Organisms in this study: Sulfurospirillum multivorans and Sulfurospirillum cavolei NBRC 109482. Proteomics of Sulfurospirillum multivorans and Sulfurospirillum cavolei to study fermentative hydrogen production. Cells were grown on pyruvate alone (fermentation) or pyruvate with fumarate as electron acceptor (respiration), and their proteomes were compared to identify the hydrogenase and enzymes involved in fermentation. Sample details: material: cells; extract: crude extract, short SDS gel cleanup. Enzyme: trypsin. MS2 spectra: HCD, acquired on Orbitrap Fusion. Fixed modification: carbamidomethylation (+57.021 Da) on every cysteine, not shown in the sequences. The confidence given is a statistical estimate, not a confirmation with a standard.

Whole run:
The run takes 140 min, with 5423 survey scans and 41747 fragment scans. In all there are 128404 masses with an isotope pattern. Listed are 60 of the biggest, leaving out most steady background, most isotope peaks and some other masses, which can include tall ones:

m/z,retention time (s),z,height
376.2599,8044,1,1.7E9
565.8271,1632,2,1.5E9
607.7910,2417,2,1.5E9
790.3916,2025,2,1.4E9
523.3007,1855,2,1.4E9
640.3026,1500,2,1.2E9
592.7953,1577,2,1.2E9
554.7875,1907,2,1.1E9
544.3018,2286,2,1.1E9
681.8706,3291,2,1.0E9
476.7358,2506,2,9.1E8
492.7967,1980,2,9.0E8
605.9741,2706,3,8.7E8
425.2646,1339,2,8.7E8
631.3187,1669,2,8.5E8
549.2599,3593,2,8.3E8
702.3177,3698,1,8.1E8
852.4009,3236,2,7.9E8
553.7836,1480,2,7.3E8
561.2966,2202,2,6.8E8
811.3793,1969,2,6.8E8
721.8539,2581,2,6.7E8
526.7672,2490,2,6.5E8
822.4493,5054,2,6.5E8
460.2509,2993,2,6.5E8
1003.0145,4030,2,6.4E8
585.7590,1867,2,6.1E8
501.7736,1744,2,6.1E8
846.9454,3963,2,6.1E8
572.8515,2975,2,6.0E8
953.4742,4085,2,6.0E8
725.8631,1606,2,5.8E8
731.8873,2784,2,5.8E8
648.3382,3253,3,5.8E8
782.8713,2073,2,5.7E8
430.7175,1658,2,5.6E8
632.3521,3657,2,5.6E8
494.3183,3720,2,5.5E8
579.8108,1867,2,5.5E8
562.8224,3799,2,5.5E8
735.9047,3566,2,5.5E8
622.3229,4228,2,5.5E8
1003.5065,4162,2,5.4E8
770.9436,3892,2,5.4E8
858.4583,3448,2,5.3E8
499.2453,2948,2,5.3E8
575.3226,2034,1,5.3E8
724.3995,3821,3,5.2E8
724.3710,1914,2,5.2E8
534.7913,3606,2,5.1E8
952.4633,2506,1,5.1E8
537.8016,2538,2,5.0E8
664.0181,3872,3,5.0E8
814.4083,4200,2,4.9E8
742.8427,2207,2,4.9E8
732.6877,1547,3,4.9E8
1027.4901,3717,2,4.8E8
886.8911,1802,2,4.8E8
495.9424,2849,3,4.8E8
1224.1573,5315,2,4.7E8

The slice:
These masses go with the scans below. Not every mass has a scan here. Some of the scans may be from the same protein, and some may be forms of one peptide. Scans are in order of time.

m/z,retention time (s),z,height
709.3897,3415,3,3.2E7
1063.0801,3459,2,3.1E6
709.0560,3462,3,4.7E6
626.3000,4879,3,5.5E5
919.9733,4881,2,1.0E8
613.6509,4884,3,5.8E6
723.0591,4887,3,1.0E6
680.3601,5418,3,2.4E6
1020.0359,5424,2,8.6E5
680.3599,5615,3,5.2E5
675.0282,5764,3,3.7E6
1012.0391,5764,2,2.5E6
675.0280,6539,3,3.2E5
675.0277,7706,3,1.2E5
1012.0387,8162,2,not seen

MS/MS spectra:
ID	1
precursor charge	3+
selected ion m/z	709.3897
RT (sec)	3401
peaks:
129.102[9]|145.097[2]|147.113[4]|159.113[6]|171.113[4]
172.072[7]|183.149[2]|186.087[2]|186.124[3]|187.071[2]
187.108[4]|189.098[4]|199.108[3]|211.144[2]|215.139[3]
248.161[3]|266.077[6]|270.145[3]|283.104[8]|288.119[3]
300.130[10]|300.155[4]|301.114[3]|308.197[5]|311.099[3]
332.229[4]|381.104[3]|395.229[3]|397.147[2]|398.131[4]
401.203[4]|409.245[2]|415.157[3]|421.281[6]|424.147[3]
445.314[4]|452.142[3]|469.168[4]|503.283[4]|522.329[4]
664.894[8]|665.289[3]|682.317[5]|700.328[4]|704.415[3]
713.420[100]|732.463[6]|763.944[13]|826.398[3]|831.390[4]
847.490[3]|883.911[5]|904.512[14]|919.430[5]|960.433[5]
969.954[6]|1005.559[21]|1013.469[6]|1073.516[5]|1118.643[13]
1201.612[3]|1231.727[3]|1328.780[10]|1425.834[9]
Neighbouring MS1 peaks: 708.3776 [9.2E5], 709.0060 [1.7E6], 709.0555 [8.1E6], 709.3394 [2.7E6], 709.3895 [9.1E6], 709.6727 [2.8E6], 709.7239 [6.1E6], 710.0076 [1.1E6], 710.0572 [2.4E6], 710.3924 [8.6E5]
Ions assigned: 147.11 y1 | 332.23 y3 | 445.31 y4 | 732.46 y7 | 847.49 y8 | 904.51 y9 | 1005.56 y10 | 503.28 y10(2+) | 1118.64 y11 | 1231.73 y12 | 1328.78 y13 | 664.89 y13(2+) | 1425.83 y14 | 713.42 y14(2+) | 763.94 y15(2+) | 172.07 b2 | 300.13 b3 | 415.16 b4 | 700.33 b7 | 129.10 y1-H2O | 704.42 y14-H2O(2+) | 283.10 b3-NH3 | 397.15 b4-H2O | 398.13 b4-NH3 | 469.17 b5-NH3 | 682.32 b7-H2O | 171.11 int LG | 183.15 int PI-CO | 186.09 int GQ | 186.12 int GK | 187.07 int DA | 199.11 int TP | 211.14 int PI | 215.14 int LT | 300.16 int DAL | 301.11 int GQD | 308.20 int PPI | 401.20 int DALT | 409.25 int LTPP | 421.28 int PPII | 522.33 int PPIIT
Top hit: NGQDALTPPIITGDSSILGKK as its M+1 isotope
Chance of being right: 99%

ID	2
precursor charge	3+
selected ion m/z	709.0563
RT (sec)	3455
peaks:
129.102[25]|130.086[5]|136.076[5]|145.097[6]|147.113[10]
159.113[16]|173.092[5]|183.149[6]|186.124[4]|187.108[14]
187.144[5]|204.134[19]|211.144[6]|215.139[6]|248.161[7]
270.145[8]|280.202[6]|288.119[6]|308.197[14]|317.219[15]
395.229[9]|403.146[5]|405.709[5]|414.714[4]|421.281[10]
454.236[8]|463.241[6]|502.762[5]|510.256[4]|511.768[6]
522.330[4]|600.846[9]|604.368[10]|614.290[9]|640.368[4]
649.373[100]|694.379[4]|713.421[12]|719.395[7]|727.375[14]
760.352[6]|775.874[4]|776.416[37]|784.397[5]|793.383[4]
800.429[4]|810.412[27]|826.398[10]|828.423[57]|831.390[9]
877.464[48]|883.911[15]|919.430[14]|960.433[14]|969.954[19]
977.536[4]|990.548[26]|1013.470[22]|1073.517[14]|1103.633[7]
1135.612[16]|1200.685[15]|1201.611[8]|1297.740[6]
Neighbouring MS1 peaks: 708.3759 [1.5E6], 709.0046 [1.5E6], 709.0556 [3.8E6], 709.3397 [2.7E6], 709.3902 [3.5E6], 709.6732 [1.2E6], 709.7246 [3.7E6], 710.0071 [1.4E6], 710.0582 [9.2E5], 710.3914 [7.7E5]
Ions assigned: 147.11 y1 | 204.13 y2 | 317.22 y3 | 159.11 y3(2+) | 604.37 y6 | 719.40 y7 | 776.42 y8 | 877.46 y9 | 990.55 y10 | 1103.63 y11 | 1200.69 y12 | 600.85 y12(2+) | 1297.74 y13 | 649.37 y13(2+) | 614.29 b6 | 727.38 b7 | 828.42 b8 | 414.71 b8(2+) | 463.24 b9(2+) | 511.77 b10(2+) | 1135.61 b11 | 129.10 y1-H2O | 130.09 y1-NH3 | 186.12 y2-H2O | 187.11 y2-NH3 | 640.37 y13-H2O(2+) | 810.41 b8-H2O | 405.71 b8-H2O(2+) | 454.24 b9-H2O(2+) | 502.76 b10-H2O(2+) | 800.43 a8 | 183.15 int PI-CO | 187.14 int LT-CO | 211.14 int PI | 215.14 int LT | 308.20 int PPI | 421.28 int PPII | 522.33 int PPIIT
Top hit: KNGQDALTPPIITGDSSILGK
Chance of being right: 99%
Another precursor seems to contribute: VSTADTDAYKIEASYDFTK/3 at m/z 709.00, with 248.16 y2 | 395.23 y3 | 510.26 y4 | 760.35 y6 | 831.39 y7 | 960.43 y8 | 1073.52 y9 | 1201.61 y10

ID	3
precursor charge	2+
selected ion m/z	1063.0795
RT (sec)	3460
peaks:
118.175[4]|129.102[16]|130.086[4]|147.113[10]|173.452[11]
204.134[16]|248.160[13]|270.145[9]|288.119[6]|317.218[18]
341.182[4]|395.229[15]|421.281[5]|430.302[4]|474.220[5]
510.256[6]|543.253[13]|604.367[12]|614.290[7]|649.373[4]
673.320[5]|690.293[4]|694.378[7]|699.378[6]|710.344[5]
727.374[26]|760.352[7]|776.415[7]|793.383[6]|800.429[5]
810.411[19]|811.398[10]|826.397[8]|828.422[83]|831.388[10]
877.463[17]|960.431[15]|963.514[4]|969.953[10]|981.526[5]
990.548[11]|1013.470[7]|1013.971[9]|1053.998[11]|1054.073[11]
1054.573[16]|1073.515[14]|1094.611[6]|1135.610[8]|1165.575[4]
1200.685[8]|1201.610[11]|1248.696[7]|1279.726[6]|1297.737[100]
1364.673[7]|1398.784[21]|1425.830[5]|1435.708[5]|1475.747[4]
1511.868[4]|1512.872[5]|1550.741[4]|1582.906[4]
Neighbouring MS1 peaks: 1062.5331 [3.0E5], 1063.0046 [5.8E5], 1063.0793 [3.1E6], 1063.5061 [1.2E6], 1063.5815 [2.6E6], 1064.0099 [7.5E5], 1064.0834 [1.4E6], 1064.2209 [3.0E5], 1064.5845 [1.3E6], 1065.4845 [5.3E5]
Same neutral mass as scan 2, at another charge and at about the same time. Shared peaks include that scan's y3, y6, y8, y9, y10, y12, y13 and y13(2+).
Ions assigned: 147.11 y1 | 204.13 y2 | 317.22 y3 | 430.30 y4 | 604.37 y6 | 776.42 y8 | 877.46 y9 | 990.55 y10 | 1200.69 y12 | 1297.74 y13 | 649.37 y13(2+) | 1398.78 y14 | 1511.87 y15 | 1582.91 y16 | 543.25 b5 | 614.29 b6 | 727.37 b7 | 828.42 b8 | 1135.61 b11 | 1248.70 b12 | 129.10 y1-H2O | 130.09 y1-NH3 | 1279.73 y13-H2O | 710.34 b7-NH3 | 810.41 b8-H2O | 811.40 b8-NH3 | 699.38 a7 | 800.43 a8 | 1054.07 prec-H2O(2+) | 1054.57 prec-NH3(2+) | 421.28 int PPII | 1512.87 y15 13C
Top hit: KNGQDALTPPIITGDSSILGK
Chance of being right: 99%
Another precursor seems to contribute: VSTADTDAYKIEASYDFTK/2 at m/z 1063.01, with 248.16 y2 | 395.23 y3 | 474.22 b5 | 510.26 y4 | 673.32 y5 | 690.29 b7 | 760.35 y6 | 831.39 y7 | 960.43 y8 | 1073.52 y9 | 1165.58 b11 | 1201.61 y10 | 1364.67 y11 | 1435.71 y12 | 1550.74 y13

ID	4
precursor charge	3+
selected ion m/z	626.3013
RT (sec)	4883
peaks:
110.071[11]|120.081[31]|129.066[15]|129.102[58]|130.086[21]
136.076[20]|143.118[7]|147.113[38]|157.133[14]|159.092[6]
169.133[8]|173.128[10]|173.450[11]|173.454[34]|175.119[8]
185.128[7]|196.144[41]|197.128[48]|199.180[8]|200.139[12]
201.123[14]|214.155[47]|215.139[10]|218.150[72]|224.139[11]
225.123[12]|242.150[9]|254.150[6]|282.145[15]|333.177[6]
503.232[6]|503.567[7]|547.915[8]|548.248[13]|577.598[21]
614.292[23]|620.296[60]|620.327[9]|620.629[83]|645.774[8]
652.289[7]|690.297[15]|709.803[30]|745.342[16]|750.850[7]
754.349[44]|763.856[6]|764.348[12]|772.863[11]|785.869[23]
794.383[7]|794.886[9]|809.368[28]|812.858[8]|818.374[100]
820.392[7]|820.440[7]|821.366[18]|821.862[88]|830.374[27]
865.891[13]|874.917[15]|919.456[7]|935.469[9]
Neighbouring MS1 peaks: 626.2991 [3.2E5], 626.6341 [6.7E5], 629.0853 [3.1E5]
Ions assigned: 147.11 y1 | 218.15 y2 | 333.18 y3 | 754.35 y13(2+) | 818.37 y15(2+) | 874.92 y16(2+) | 242.15 b2 | 129.10 y1-H2O | 130.09 y1-NH3 | 200.14 y2-H2O | 201.12 y2-NH3 | 745.34 y13-H2O(2+) | 809.37 y15-H2O(2+) | 224.14 b2-H2O | 225.12 b2-NH3 | 282.15 b3-NH3 | 214.16 a2 | 620.30 prec-H2O(3+) | 620.63 prec-NH3(3+) | 129.07 int GA | 120.08 F immonium | 136.08 Y immonium
Top hit: QIGAPMVYGLSIFEDAK, carrying a calcium ion in place of two protons (+37.947 Da) at an undetermined site
Chance of being right: 40%
Also possible: none of these, 60%

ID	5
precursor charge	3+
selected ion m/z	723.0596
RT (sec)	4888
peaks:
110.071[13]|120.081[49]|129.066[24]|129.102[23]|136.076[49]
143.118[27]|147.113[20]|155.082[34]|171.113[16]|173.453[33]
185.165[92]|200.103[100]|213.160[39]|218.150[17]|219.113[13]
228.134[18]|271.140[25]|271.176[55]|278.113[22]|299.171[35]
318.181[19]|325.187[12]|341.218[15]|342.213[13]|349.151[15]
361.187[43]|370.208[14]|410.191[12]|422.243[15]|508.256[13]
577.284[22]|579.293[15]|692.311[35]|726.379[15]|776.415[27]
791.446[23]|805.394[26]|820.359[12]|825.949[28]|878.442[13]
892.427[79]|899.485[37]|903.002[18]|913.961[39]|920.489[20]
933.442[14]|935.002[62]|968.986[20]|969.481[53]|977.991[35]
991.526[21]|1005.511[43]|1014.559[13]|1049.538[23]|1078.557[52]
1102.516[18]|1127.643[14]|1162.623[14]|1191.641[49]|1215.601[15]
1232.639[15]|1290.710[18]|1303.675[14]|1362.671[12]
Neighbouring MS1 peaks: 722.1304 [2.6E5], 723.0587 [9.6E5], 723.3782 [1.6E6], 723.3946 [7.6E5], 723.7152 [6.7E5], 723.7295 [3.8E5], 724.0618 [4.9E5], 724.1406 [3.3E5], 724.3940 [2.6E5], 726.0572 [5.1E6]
Ions assigned: 147.11 y1 | 422.24 y3 | 791.45 y7 | 920.49 y8 | 991.53 y9 | 1078.56 y10 | 1191.64 y11 | 1290.71 y12 | 776.42 y14(2+) | 825.95 y15(2+) | 899.49 y16(2+) | 935.00 y17(2+) | 129.07 b2 | 200.10 b3 | 299.17 b4 | 370.21 b5 | 129.10 y1-H2O | 1014.56 y10-CH4SO | 1127.64 y11-CH4SO | 903.00 y17-CH4SO(2+) | 271.18 a4 | 342.21 a5 | 228.13 int GAV | 318.18 int VAF | 361.19 int FVN | 508.26 int FVNF | 120.08 F immonium
Top hit: AGAVAFVNFVLSAEGQAIM(+15.99)KK
Chance of being right: 99%
Another precursor seems to contribute: LVQAEVSHANILSIDTEEAK/3 at m/z 723.05, with 213.16 b2 | 218.15 y2 | 341.22 b3 | 577.28 y5 | 692.31 y6 | 805.39 y7 | 892.43 y8 | 1005.51 y9 | 1049.54 b10 | 1162.62 b11 | 1232.64 y11 | 1303.68 y12

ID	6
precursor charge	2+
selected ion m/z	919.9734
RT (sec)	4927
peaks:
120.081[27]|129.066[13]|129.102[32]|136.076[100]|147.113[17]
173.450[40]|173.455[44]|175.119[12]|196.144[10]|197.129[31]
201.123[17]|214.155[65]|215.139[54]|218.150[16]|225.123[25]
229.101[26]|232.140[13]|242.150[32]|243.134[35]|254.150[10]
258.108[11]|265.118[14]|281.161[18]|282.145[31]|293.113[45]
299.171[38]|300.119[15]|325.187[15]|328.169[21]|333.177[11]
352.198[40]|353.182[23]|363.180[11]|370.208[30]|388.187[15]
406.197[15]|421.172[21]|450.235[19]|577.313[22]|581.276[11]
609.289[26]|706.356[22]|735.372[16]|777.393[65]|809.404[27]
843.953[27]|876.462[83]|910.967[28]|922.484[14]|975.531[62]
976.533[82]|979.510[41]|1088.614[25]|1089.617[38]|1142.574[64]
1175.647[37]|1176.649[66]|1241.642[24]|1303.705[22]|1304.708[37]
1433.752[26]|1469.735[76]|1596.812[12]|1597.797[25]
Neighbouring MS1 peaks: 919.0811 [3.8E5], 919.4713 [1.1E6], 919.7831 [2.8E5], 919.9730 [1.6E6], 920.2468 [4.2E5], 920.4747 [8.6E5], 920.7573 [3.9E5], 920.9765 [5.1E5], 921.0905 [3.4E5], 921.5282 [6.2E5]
Ions assigned: 147.11 y1 | 218.15 y2 | 333.18 y3 | 609.29 y5 | 809.40 y7 | 922.48 y8 | 979.51 y9 | 1142.57 y10 | 1241.64 y11 | 1469.74 y13 | 735.37 y13(2+) | 1597.80 y15 | 242.15 b2 | 299.17 b3 | 370.21 b4 | 129.10 y1-H2O | 201.12 y2-NH3 | 225.12 b2-NH3 | 281.16 b3-H2O | 282.15 b3-NH3 | 352.20 b4-H2O | 353.18 b4-NH3 | 450.24 b5-NH3 | 581.28 b6-NH3 | 214.16 a2 | 910.97 prec-H2O(2+) | 129.07 int GA | 229.10 int PM | 328.17 int PMV | 120.08 F immonium | 136.08 Y immonium
Top hit: QIGAPMVYGLSIFEDAK
Chance of being right: 99%

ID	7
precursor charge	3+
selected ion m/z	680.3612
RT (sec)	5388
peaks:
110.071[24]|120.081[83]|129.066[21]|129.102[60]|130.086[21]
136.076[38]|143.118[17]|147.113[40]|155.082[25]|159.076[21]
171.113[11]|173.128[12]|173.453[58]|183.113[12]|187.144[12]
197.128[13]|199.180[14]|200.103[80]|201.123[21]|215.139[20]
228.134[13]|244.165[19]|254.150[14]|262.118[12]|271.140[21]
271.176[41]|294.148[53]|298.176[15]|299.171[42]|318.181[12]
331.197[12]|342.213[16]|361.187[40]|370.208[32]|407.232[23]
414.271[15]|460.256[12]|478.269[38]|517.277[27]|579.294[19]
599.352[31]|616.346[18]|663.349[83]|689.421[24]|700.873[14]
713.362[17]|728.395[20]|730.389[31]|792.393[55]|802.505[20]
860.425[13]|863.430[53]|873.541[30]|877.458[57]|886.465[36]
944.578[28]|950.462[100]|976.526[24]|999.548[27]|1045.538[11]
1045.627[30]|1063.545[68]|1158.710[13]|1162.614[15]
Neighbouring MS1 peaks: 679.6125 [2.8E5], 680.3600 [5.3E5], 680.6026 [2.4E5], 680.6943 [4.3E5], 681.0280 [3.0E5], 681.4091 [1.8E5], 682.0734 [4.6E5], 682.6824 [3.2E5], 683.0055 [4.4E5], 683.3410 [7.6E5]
Compared with scan 5, this peptide measures about 128.10 Da lighter. Shared peaks include scan 5's b2, b3, b4, b5 and y1. Shifted by that mass: that scan's y3 to 294.15 (y2 here), y7 to 663.35 (y6 here), y8 to 792.39 (y7 here), y9 to 863.43 (y8 here), y10 to 950.46 (y9 here).
Ions assigned: 147.11 y1 | 294.15 y2 | 407.23 y3 | 478.27 y4 | 663.35 y6 | 792.39 y7 | 863.43 y8 | 950.46 y9 | 1063.55 y10 | 1162.61 y11 | 129.07 b2 | 200.10 b3 | 299.17 b4 | 370.21 b5 | 517.28 b6 | 616.35 b7 | 730.39 b8 | 877.46 b9 | 976.53 b10 | 129.10 y1-H2O | 130.09 y1-NH3 | 414.27 y4-CH4SO | 460.26 y4-H2O | 599.35 y6-CH4SO | 728.40 y7-CH4SO | 886.47 y9-CH4SO | 999.55 y10-CH4SO | 1045.54 y10-H2O | 713.36 b8-NH3 | 860.43 b9-NH3 | 271.18 a4 | 342.21 a5 | 143.12 int AV-CO | 159.08 int SA | 171.11 int AV | 173.13 int LS-CO | 183.11 int LS-H2O | 201.12 int LS | 228.13 int GAV | 262.12 int NF | 318.18 int VAF | 361.19 int FVN | 120.08 F immonium
Top hit: AGAVAFVNFVLSAEGQAIM(+15.99)K
Chance of being right: 99%

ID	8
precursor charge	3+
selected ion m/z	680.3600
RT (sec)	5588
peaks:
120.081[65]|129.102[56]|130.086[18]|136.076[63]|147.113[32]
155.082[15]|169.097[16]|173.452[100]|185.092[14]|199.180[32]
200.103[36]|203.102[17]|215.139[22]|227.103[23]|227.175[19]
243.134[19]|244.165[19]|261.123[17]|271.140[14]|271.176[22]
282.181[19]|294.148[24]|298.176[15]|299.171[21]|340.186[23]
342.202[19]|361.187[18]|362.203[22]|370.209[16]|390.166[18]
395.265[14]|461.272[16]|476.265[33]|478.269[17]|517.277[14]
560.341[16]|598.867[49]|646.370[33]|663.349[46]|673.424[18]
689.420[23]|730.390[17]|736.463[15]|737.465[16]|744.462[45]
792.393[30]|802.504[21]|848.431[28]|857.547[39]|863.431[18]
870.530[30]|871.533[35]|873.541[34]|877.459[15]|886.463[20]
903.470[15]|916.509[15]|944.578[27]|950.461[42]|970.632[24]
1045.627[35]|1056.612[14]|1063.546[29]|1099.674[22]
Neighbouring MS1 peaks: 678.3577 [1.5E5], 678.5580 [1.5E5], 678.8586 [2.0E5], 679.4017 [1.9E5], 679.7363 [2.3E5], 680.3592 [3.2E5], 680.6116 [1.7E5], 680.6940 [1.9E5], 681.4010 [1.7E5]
Same precursor as scan 7, but 3 min later. The peaks in common include scan 7's y1, y2, y4, y6, y7, y8, y9 and y10.
Ions assigned: 147.11 y1 | 294.15 y2 | 478.27 y4 | 663.35 y6 | 792.39 y7 | 863.43 y8 | 950.46 y9 | 1063.55 y10 | 200.10 b3 | 299.17 b4 | 370.21 b5 | 517.28 b6 | 730.39 b8 | 877.46 b9 | 129.10 y1-H2O | 130.09 y1-NH3 | 886.46 y9-CH4SO | 271.18 a4 | 361.19 int FVN | 120.08 F immonium
Top hit: AGAVAFVNFVLSAEGQAIM(+15.99)K
Chance of being right: 99%

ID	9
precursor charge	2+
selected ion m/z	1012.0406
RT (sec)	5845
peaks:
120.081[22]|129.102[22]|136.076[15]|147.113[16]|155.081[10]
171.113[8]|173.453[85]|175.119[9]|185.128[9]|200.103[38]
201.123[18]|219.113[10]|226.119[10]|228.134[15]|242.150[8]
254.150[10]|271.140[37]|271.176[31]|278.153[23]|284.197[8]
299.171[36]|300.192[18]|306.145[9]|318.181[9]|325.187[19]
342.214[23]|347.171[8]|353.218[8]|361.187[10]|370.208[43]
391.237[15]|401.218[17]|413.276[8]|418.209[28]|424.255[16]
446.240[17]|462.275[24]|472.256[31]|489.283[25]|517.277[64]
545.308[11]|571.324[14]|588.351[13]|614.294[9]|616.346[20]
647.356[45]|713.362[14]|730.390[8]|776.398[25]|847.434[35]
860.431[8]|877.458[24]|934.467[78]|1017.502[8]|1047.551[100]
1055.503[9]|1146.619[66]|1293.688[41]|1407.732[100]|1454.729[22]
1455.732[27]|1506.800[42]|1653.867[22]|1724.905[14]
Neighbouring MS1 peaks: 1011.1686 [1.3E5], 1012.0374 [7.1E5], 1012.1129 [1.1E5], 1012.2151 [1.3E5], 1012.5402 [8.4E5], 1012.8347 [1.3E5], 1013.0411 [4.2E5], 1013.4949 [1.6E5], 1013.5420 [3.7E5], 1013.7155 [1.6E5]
Compared with scan 8, the neutral mass is about 15.99 Da lighter. The peaks in common include scan 8's b3, b4, b5, b6, b8, b9 and y1. Shifted by that mass: that scan's y2 to 278.15, y4 to 462.28, y6 to 647.36, y7 to 776.40, y8 to 847.43.
Ions assigned: 147.11 y1 | 278.15 y2 | 391.24 y3 | 462.28 y4 | 647.36 y6 | 776.40 y7 | 847.43 y8 | 934.47 y9 | 1047.55 y10 | 1146.62 y11 | 1293.69 y12 | 1407.73 y13 | 1506.80 y14 | 1653.87 y15 | 1724.91 y16 | 200.10 b3 | 299.17 b4 | 370.21 b5 | 517.28 b6 | 616.35 b7 | 730.39 b8 | 877.46 b9 | 129.10 y1-H2O | 713.36 b8-NH3 | 860.43 b9-NH3 | 271.18 a4 | 342.21 a5 | 489.28 a6 | 588.35 a7 | 171.11 int AV | 185.13 int AI | 201.12 int LS | 219.11 int AF | 228.13 int GAV | 242.15 int AVA | 300.19 int VLS | 318.18 int VAF | 361.19 int FVN | 120.08 F immonium
Top hit: AGAVAFVNFVLSAEGQAIMK
Chance of being right: 99%

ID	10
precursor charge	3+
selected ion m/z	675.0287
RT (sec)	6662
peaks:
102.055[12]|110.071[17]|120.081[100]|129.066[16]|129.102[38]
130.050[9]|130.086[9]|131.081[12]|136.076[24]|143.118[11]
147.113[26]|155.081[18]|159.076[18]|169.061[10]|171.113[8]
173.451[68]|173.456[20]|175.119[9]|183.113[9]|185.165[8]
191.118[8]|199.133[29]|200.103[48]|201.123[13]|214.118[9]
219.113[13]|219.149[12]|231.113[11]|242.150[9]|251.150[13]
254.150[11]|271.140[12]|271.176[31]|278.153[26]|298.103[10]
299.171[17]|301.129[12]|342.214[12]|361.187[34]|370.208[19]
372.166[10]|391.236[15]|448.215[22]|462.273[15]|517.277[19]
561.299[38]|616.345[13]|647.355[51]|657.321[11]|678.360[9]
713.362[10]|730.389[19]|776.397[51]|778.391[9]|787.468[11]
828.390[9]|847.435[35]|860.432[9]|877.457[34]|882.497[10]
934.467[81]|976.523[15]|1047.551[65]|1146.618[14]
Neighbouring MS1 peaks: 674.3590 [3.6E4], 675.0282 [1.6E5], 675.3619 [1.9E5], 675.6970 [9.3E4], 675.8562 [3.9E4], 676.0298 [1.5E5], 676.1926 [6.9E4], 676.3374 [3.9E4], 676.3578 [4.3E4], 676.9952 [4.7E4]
The same neutral mass as scan 9, in a different charge state, but 14 min later. The peaks in common include scan 9's y3, y4, y6, y7, y8, y9, y10 and y11.
Ions assigned: 147.11 y1 | 278.15 y2 | 391.24 y3 | 462.27 y4 | 647.36 y6 | 776.40 y7 | 847.44 y8 | 934.47 y9 | 1047.55 y10 | 1146.62 y11 | 129.07 b2 | 200.10 b3 | 299.17 b4 | 370.21 b5 | 517.28 b6 | 616.35 b7 | 730.39 b8 | 877.46 b9 | 976.52 b10 | 129.10 y1-H2O | 130.09 y1-NH3 | 713.36 b8-NH3 | 860.43 b9-NH3 | 271.18 a4 | 342.21 a5 | 131.08 int SA-CO | 143.12 int AV-CO | 159.08 int SA | 171.11 int AV | 183.11 int LS-H2O | 191.12 int AF-CO | 201.12 int LS | 214.12 int VN | 219.11 int AF | 242.15 int AVA | 361.19 int FVN | 102.06 E immonium | 120.08 F immonium
Top hit: AGAVAFVNFVLSAEGQAIMK
Chance of being right: 99%

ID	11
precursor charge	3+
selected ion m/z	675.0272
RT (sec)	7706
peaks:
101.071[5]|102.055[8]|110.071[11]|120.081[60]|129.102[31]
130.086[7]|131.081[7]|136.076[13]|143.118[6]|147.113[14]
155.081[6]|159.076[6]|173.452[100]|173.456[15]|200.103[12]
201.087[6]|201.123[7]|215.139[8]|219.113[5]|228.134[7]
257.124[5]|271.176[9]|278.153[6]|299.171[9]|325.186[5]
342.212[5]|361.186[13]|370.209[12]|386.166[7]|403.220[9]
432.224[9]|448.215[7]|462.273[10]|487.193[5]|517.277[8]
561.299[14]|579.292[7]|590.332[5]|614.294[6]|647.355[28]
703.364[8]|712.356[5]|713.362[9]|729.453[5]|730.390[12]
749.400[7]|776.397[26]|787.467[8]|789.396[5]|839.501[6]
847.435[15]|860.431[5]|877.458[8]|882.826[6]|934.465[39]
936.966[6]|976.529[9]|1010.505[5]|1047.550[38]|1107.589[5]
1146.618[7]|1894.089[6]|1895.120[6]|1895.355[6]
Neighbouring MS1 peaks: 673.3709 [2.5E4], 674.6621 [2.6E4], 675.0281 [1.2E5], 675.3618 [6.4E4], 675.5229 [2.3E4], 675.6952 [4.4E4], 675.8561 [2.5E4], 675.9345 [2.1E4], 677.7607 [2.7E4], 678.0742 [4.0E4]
Same precursor as scan 10, but 17 min later. Shared peaks include that scan's y2, y4, y6, y7, y8, y9, y10 and y11.
Ions assigned: 147.11 y1 | 278.15 y2 | 462.27 y4 | 590.33 y5 | 647.36 y6 | 776.40 y7 | 847.44 y8 | 934.47 y9 | 1047.55 y10 | 1146.62 y11 | 200.10 b3 | 299.17 b4 | 370.21 b5 | 517.28 b6 | 730.39 b8 | 877.46 b9 | 976.53 b10 | 129.10 y1-H2O | 130.09 y1-NH3 | 713.36 b8-NH3 | 860.43 b9-NH3 | 101.07 a2 | 271.18 a4 | 342.21 a5 | 131.08 int SA-CO | 159.08 int SA | 201.09 int AE | 201.12 int LS | 219.11 int AF | 228.13 int GAV | 257.12 int GQA | 361.19 int FVN | 386.17 int AEGQ | 432.22 int AFVN | 102.06 E immonium | 120.08 F immonium
Top hit: AGAVAFVNFVLSAEGQAIMK
Chance of being right: 99%

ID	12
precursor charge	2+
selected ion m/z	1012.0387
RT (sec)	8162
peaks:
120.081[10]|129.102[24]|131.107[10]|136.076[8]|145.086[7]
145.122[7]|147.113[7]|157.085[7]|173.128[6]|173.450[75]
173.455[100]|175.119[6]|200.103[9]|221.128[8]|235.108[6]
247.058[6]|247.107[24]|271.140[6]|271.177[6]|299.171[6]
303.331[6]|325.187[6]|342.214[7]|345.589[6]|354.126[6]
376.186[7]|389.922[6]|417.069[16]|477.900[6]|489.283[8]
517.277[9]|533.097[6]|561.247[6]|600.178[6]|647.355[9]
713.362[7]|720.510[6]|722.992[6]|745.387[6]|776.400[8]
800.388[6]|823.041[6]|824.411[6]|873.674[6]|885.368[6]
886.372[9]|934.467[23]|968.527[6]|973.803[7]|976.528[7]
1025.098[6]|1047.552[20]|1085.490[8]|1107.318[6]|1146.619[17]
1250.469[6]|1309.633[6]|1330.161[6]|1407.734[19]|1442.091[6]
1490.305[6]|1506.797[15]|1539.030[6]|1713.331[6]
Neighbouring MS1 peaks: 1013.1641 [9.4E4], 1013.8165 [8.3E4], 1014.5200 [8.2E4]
Same neutral mass as scan 10, in a different charge state, but 25 min later. The peaks in common include that scan's b6, b10, y1, y6, y7, y9, y10 and y11.
Ions assigned: 147.11 y1 | 647.36 y6 | 776.40 y7 | 934.47 y9 | 1047.55 y10 | 1146.62 y11 | 1407.73 y13 | 1506.80 y14 | 200.10 b3 | 299.17 b4 | 517.28 b6 | 976.53 b10 | 129.10 y1-H2O | 745.39 y14-NH3(2+) | 713.36 b8-NH3 | 271.18 a4 | 489.28 a6 | 120.08 F immonium
Top hit: AGAVAFVNFVLSAEGQAIMK
Chance of being right: 99%

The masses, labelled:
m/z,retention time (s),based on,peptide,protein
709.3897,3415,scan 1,NGQDALTPPIITGDSSILGKK as its M+1 isotope,"Extracellular solute-binding protein, family 1 (A0AA86ANI4)"
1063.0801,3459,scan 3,KNGQDALTPPIITGDSSILGK,"Extracellular solute-binding protein, family 1 (A0AA86ANI4)"
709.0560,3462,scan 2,KNGQDALTPPIITGDSSILGK,"Extracellular solute-binding protein, family 1 (A0AA86ANI4)"
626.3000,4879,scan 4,QIGAPMVYGLSIFEDAK + a calcium ion in place of two protons (+37.947 Da) (site open) (only a guess),"Extracellular solute-binding protein, family 1 (A0AA86ANI4), if the peptide is right"
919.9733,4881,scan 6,QIGAPMVYGLSIFEDAK,"Extracellular solute-binding protein, family 1 (A0AA86ANI4)"
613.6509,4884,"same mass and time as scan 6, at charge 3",QIGAPMVYGLSIFEDAK,"Extracellular solute-binding protein, family 1 (A0AA86ANI4)"
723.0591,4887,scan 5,AGAVAFVNFVLSAEGQAIM(+15.99)KK,"Extracellular solute-binding protein, family 1 (A0AA86ANI4)"
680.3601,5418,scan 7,AGAVAFVNFVLSAEGQAIM(+15.99)K,"Extracellular solute-binding protein, family 1 (A0AA86ANI4)"
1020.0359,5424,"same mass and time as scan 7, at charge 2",AGAVAFVNFVLSAEGQAIM(+15.99)K,"Extracellular solute-binding protein, family 1 (A0AA86ANI4)"
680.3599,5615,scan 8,AGAVAFVNFVLSAEGQAIM(+15.99)K,"Extracellular solute-binding protein, family 1 (A0AA86ANI4)"
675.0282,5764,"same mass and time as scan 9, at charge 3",AGAVAFVNFVLSAEGQAIMK,"Extracellular solute-binding protein, family 1 (A0AA86ANI4)"
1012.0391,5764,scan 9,AGAVAFVNFVLSAEGQAIMK,"Extracellular solute-binding protein, family 1 (A0AA86ANI4)"
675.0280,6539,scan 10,AGAVAFVNFVLSAEGQAIMK,"Extracellular solute-binding protein, family 1 (A0AA86ANI4)"
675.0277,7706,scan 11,AGAVAFVNFVLSAEGQAIMK,"Extracellular solute-binding protein, family 1 (A0AA86ANI4)"
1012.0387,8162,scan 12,AGAVAFVNFVLSAEGQAIMK,"Extracellular solute-binding protein, family 1 (A0AA86ANI4)"

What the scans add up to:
- Scans 1, 2, 3, 5, 6, 7, 8, 9, 10, 11 and 12: 5 peptides of Extracellular solute-binding protein, family 1 (SMUL_2868, A0AA86ANI4). These scans cover residues 253-269 and 275-316 of its 316 residues. Scan 4 may belong here too.